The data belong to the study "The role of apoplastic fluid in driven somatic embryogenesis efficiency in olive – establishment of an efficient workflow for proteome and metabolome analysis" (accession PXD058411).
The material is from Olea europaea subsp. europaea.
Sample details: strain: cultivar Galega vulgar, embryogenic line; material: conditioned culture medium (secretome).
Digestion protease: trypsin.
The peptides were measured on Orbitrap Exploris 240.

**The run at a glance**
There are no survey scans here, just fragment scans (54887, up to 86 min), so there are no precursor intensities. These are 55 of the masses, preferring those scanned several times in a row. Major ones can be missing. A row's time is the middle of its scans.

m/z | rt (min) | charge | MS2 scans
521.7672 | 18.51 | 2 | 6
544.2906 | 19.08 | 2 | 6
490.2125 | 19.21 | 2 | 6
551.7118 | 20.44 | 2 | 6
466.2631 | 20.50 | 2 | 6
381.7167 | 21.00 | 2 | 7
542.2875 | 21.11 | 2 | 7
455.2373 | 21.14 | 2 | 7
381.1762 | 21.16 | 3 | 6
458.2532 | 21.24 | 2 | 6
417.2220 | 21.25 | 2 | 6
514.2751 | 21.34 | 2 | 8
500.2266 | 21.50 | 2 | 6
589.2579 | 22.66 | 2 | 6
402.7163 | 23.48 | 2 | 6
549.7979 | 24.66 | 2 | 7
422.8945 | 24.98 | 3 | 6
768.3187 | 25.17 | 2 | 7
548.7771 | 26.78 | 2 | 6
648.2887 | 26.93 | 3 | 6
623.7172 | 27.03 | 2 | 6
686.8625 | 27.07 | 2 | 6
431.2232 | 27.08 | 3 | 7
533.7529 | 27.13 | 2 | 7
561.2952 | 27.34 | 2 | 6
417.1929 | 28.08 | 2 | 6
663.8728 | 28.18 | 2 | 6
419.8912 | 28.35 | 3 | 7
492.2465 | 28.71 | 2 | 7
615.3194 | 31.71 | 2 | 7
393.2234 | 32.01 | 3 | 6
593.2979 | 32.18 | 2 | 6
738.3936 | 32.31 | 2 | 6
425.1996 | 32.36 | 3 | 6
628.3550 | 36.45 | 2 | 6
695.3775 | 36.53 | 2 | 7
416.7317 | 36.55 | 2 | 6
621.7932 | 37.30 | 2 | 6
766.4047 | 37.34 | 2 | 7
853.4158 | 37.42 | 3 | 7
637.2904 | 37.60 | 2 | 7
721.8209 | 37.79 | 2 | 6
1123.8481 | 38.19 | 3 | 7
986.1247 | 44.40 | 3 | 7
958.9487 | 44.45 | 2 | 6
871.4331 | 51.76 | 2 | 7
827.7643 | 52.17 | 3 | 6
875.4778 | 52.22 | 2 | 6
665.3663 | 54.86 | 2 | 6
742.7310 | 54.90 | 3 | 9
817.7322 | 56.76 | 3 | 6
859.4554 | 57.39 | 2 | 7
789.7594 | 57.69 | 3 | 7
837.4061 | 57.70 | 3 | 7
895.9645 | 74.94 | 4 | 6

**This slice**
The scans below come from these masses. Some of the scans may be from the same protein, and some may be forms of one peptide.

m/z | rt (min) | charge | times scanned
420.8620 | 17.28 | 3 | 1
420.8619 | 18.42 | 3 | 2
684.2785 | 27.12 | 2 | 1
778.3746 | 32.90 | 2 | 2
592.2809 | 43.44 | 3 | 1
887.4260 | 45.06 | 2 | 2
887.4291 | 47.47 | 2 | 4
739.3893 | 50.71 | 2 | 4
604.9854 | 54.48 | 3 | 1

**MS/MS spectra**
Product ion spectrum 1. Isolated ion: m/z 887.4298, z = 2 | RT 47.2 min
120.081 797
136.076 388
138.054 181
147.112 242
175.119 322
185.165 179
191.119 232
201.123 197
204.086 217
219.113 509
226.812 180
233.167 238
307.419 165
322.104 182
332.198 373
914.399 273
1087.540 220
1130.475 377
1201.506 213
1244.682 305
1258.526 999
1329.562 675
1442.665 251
Peak labels:
y(1) +R 175.119
y(7) 914.399
y(9) +SE 1130.475
y(10) +A 1201.506
y(11) +G 1258.526
y(12) +A 1329.562
y(13) +I 1442.665
b(2) +AF 219.113
b(3) +I 332.198
a(2) 191.119
F immonium 120.081
Y immonium 136.076
Likeliest peptide: AFIIAGASEAENDFYR (almost certain, 99%)

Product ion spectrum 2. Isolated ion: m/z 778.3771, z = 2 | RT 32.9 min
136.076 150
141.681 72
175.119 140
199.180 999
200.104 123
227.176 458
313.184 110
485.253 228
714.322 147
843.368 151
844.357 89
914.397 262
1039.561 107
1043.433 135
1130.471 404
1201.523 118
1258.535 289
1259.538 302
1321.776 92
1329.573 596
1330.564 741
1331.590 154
Against scan 1, the neutral mass is about 218.11 Da lighter. The peaks in common include that scan's y(1), y(7), y(9), y(10), y(11) and y(12).
Peak labels:
y(1) +R 175.119
y(3) +FY 485.253
y(5) +ND 714.322
y(6) +E 843.368
y(7) +A 914.397
y(8) +E 1043.433
y(9) +S 1130.471
y(10) +A 1201.523
y(11) +G 1258.535
y(12) +A 1329.573
b(2) +II 227.176
a(2) 199.180
internal AGA 200.104
Y immonium 136.076
y(11) M+1 1259.538
Likeliest peptide: IIAGASEAENDFYR (almost certain, 99%)

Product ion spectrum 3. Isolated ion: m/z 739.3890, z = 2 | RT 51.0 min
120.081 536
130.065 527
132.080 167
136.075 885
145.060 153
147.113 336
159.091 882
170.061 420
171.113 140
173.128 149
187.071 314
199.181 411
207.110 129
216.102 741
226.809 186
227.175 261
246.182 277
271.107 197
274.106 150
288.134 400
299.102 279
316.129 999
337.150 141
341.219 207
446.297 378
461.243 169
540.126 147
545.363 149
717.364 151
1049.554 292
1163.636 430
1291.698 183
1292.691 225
Peak labels:
y(1) +K 147.113
y(2) +V 246.182
y(4) +SI 446.297
y(5) +V 545.363
y(9) 1049.554
y(11) +EI 1291.698
b(2) +WE 316.129
a(2) 288.134
F immonium 120.081
W immonium 159.091
y(11) M+1 1292.691
Likeliest peptide: WEIENFNVSIVK (almost certain, 99%)

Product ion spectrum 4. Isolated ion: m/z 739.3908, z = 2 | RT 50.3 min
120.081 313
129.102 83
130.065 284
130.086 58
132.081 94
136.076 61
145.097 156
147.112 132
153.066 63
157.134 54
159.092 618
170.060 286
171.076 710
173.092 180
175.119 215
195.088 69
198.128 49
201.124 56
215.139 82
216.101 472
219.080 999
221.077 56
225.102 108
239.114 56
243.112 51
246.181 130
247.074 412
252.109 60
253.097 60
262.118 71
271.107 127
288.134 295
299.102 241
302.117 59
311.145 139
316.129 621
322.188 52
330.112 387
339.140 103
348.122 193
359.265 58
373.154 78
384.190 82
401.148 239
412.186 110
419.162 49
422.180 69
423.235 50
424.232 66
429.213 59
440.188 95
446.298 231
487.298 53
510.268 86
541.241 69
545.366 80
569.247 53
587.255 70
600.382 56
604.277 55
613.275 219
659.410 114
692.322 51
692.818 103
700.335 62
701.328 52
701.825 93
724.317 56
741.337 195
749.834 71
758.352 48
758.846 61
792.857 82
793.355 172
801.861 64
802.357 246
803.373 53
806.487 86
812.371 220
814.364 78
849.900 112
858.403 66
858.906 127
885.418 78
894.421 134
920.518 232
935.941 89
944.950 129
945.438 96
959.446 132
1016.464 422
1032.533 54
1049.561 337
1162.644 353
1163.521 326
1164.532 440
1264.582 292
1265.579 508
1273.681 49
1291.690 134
Same precursor as scan 3. Shared peaks include scan 3's b(2), y(1), y(2), y(4), y(5), y(9) and y(11).
Peak labels:
y(1) +K 147.112
y(2) +V 246.181
y(3) +I 359.265
y(4) +S 446.298
y(5) +V 545.366
y(6) +N 659.410
y(8) +NF 920.518
y(9) +E 1049.561
y(10) +I 1162.644
y(11) +E 1291.690
b(2) +WE 316.129
b(3) +I 429.213
y(1)-H2O 129.102
y(1)-NH3 130.086
y(9)-NH3 1032.533
y(11)-H2O 1273.681
a(2) 288.134
F immonium 120.081
W immonium 159.092
Likeliest peptide: WEIENFNVSIVK (almost certain, 99%)

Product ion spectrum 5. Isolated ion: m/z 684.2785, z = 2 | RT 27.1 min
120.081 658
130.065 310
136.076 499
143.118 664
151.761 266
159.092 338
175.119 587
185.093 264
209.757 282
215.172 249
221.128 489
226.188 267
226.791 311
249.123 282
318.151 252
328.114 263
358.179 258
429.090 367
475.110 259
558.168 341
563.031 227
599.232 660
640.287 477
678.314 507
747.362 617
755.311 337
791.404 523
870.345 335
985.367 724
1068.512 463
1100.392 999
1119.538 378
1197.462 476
Peak labels:
y(1) +R 175.119
y(5) 640.287
y(6) +D 755.311
y(7) +D 870.345
y(8) +D 985.367
y(9) +D 1100.392
y(10) +P 1197.462
y(10)^2 599.232
a(2) 143.118
internal PDD 328.114
internal PDDDD 558.168
Y immonium 136.076
Likeliest peptide: GLPDDDDGYMNR (almost certain, 99%)

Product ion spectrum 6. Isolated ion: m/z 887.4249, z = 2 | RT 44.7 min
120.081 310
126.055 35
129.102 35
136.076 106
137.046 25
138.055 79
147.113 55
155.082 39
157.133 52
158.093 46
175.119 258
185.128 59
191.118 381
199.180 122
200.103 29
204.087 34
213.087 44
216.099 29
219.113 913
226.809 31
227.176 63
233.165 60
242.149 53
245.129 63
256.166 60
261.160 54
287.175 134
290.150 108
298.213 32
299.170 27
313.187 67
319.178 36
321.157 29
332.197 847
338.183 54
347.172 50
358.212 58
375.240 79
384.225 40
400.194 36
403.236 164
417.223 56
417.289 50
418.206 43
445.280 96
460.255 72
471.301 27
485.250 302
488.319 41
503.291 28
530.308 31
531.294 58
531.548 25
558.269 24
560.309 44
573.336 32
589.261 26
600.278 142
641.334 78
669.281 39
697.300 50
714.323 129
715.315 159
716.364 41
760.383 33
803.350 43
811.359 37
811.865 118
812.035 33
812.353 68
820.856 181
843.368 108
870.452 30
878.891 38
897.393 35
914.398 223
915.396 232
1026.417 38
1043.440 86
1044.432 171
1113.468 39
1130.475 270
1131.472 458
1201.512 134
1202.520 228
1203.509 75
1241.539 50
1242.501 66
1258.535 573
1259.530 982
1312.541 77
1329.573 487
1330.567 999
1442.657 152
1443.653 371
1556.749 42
The same precursor as scan 1, but 3 min earlier. Shared peaks include that scan's b(3), y(1), y(7), y(9), y(10), y(11), y(12) and y(13).
Peak labels:
y(1) +R 175.119
y(2) +Y 338.183
y(3) +F 485.250
y(4) +D 600.278
y(5) +N 714.323
y(6) +E 843.368
y(7) +A 914.398
y(8) +E 1043.440
y(9) +S 1130.475
y(10) +A 1201.512
y(11) +G 1258.535
y(12) +A 1329.573
y(13) +I 1442.657
b(2) +AF 219.113
b(3) +I 332.197
b(4) +I 445.280
b(6) +AG 573.336
y(1)-NH3 158.093
y(2)-NH3 321.157
y(5)-NH3 697.300
y(8)-NH3 1026.417
y(12)-NH3 1312.541
a(2) 191.118
a(4) 417.289
internal IA-CO 157.133
internal IA 185.128
internal II-CO 199.180
internal AGA 200.103
internal GAS 216.099
internal II 227.176
internal FI-CO 233.165
internal IAG 242.149
internal FI 261.160
internal IIA 298.213
internal IAGA 313.187
F immonium 120.081
Y immonium 136.076
y(7) M+1 915.396
Likeliest peptide: AFIIAGASEAENDFYR (almost certain, 99%)

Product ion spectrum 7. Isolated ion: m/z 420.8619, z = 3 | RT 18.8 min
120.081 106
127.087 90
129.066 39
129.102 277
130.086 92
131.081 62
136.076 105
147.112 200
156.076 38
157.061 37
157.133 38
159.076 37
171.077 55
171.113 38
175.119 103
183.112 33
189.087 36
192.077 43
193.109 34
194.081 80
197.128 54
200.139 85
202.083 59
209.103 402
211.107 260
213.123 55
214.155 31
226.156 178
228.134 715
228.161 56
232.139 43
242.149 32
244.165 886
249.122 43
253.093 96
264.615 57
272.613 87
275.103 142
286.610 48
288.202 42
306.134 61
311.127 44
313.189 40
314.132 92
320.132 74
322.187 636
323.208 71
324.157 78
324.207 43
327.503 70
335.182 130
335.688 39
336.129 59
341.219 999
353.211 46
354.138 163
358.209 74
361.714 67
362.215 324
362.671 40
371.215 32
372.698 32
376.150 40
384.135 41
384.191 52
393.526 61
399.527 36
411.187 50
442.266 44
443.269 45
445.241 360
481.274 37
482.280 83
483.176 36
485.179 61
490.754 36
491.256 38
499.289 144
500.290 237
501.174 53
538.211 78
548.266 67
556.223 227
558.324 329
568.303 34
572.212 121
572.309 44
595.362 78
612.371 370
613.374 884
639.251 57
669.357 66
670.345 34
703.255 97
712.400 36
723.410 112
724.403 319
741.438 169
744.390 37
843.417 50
Peak labels:
y(1) +K 147.112
y(2) +P 244.165
y(3) +N 358.209
y(4) +S 445.241
y(5) +I 558.324
b(3) +TDH 354.138
b(4) +M[Oxidation] 501.174
b(5) +A 572.212
b(5)^2 286.610
b(6) +M 703.255
y(1)-H2O 129.102
y(1)-NH3 130.086
y(2)-H2O 226.156
b(3)-H2O 336.129
b(6)-CH4SO 639.251
a(2) 189.087
precursor-CH4SO^3 399.527
Likeliest peptide: TDHM[Oxidation]AMISNPK (about even, 50%); TDHMAM[Oxidation]ISNPK (about even, 50%)

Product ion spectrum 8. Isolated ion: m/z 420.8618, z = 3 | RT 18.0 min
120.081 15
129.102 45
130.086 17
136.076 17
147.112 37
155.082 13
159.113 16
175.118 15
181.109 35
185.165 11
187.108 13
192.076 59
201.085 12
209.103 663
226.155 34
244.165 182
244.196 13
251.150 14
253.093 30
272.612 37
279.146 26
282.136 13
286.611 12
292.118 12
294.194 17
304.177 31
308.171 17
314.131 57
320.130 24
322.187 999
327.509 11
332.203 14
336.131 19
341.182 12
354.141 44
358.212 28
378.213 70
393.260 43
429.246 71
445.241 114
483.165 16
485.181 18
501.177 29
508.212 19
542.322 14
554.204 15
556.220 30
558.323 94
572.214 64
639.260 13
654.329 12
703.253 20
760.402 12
Peak labels:
y(1) +K 147.112
y(2) +P 244.165
y(3) +N 358.212
y(4) +S 445.241
y(5) +I 558.323
y(7) +AM 760.402
b(3) +TDH 354.141
b(4) +M[Oxidation] 501.177
b(5) +A 572.214
b(5)^2 286.611
b(6) +M 703.253
y(1)-H2O 129.102
y(1)-NH3 130.086
y(2)-H2O 226.155
y(3)-NH3 341.182
b(3)-H2O 336.131
b(4)-H2O 483.165
b(5)-CH4SO 508.212
b(5)-H2O 554.204
b(6)-CH4SO 639.260
Likeliest peptide: TDHM[Oxidation]AMISNPK (almost certain, 99%)

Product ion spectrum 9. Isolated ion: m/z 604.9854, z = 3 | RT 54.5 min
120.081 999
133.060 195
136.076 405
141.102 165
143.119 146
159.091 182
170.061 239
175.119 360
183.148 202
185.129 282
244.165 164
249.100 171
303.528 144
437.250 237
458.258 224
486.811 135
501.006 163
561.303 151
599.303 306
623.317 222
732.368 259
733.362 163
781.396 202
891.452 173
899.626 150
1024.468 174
Peak labels: no ion series assigned
Likeliest peptide: no reliable match

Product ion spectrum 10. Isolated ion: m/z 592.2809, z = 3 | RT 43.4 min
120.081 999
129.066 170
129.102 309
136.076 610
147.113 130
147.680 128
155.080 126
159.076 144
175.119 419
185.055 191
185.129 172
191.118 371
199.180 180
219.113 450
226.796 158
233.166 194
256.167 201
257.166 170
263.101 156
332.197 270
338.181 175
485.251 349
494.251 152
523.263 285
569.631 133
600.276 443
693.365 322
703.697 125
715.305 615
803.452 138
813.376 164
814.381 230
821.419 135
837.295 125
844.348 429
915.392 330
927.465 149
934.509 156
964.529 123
Relative to scan 1, this peptide measures about 0.98 Da heavier. Recurring here: scan 1's b(2), b(3) and y(1). Shifted by that mass: scan 1's y(7) to 915.392.
Peak labels:
y(1) +R 175.119
y(2) +Y 338.181
y(3) +F 485.251
y(4) +D 600.276
y(5) +N[Deamidated] 715.305
y(6) +E 844.348
y(7) +A 915.392
b(2) +AF 219.113
b(3) +I 332.197
a(2) 191.118
internal AG 129.066
internal AS 159.076
internal IA 185.129
internal DF 263.101
F immonium 120.081
Y immonium 136.076
Likeliest peptide: AFIIAGASEAEN[Deamidated]DFYR (almost certain, 99%)

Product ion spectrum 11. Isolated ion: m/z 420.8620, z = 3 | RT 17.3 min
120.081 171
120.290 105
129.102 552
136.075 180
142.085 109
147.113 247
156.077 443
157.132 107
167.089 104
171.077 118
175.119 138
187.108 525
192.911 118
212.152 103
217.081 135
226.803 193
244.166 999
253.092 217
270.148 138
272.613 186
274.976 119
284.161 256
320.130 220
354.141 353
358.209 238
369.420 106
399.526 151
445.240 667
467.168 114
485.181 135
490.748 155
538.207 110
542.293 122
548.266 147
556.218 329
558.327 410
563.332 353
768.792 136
The same precursor as scan 8. A modification may sit on another residue here, which would move the fragments between the two sites. Shared peaks include that scan's b(3), y(1), y(2), y(3), y(4) and y(5).
Peak labels:
y(1) +K 147.113
y(2) +P 244.166
y(3) +N 358.209
y(4) +S 445.240
y(5) +I 558.327
b(2) +TD 217.081
b(3) +H 354.141
b(4) +M 485.181
b(5) +A 556.218
y(1)-H2O 129.102
b(4)-H2O 467.168
b(5)-H2O 538.207
precursor-CH4SO^3 399.526
internal DH 253.092
Likeliest peptide: TDHMAM[Oxidation]ISNPK (almost certain, 99%)

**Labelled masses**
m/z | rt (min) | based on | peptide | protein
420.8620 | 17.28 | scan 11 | TDHMAM[Oxidation]ISNPK | AB hydrolase-1 domain-containing protein (A0A8S0R9R4)
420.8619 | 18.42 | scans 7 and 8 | TDHM[Oxidation]AMISNPK | AB hydrolase-1 domain-containing protein (A0A8S0R9R4)
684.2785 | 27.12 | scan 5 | GLPDDDDGYMNR | Uncharacterized protein (A0A8S0URF2)
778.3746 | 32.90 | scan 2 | IIAGASEAENDFYR | AB hydrolase-1 domain-containing protein (A0A8S0R9R4)
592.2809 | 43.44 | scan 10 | AFIIAGASEAEN[Deamidated]DFYR | AB hydrolase-1 domain-containing protein (A0A8S0R9R4)
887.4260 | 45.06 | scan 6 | AFIIAGASEAENDFYR | AB hydrolase-1 domain-containing protein (A0A8S0R9R4)
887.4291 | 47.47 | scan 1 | AFIIAGASEAENDFYR | AB hydrolase-1 domain-containing protein (A0A8S0R9R4)
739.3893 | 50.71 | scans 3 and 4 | WEIENFNVSIVK | AB hydrolase-1 domain-containing protein (A0A8S0R9R4)
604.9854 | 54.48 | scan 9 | unassigned | -

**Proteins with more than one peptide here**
- Scans 1, 2, 3, 4, 6, 7, 8, 10 and 11: 4 peptides of AB hydrolase-1 domain-containing protein (OLEA9_A059030, A0A8S0R9R4). These scans cover residues 204-231 and 238-248 of its 260 residues.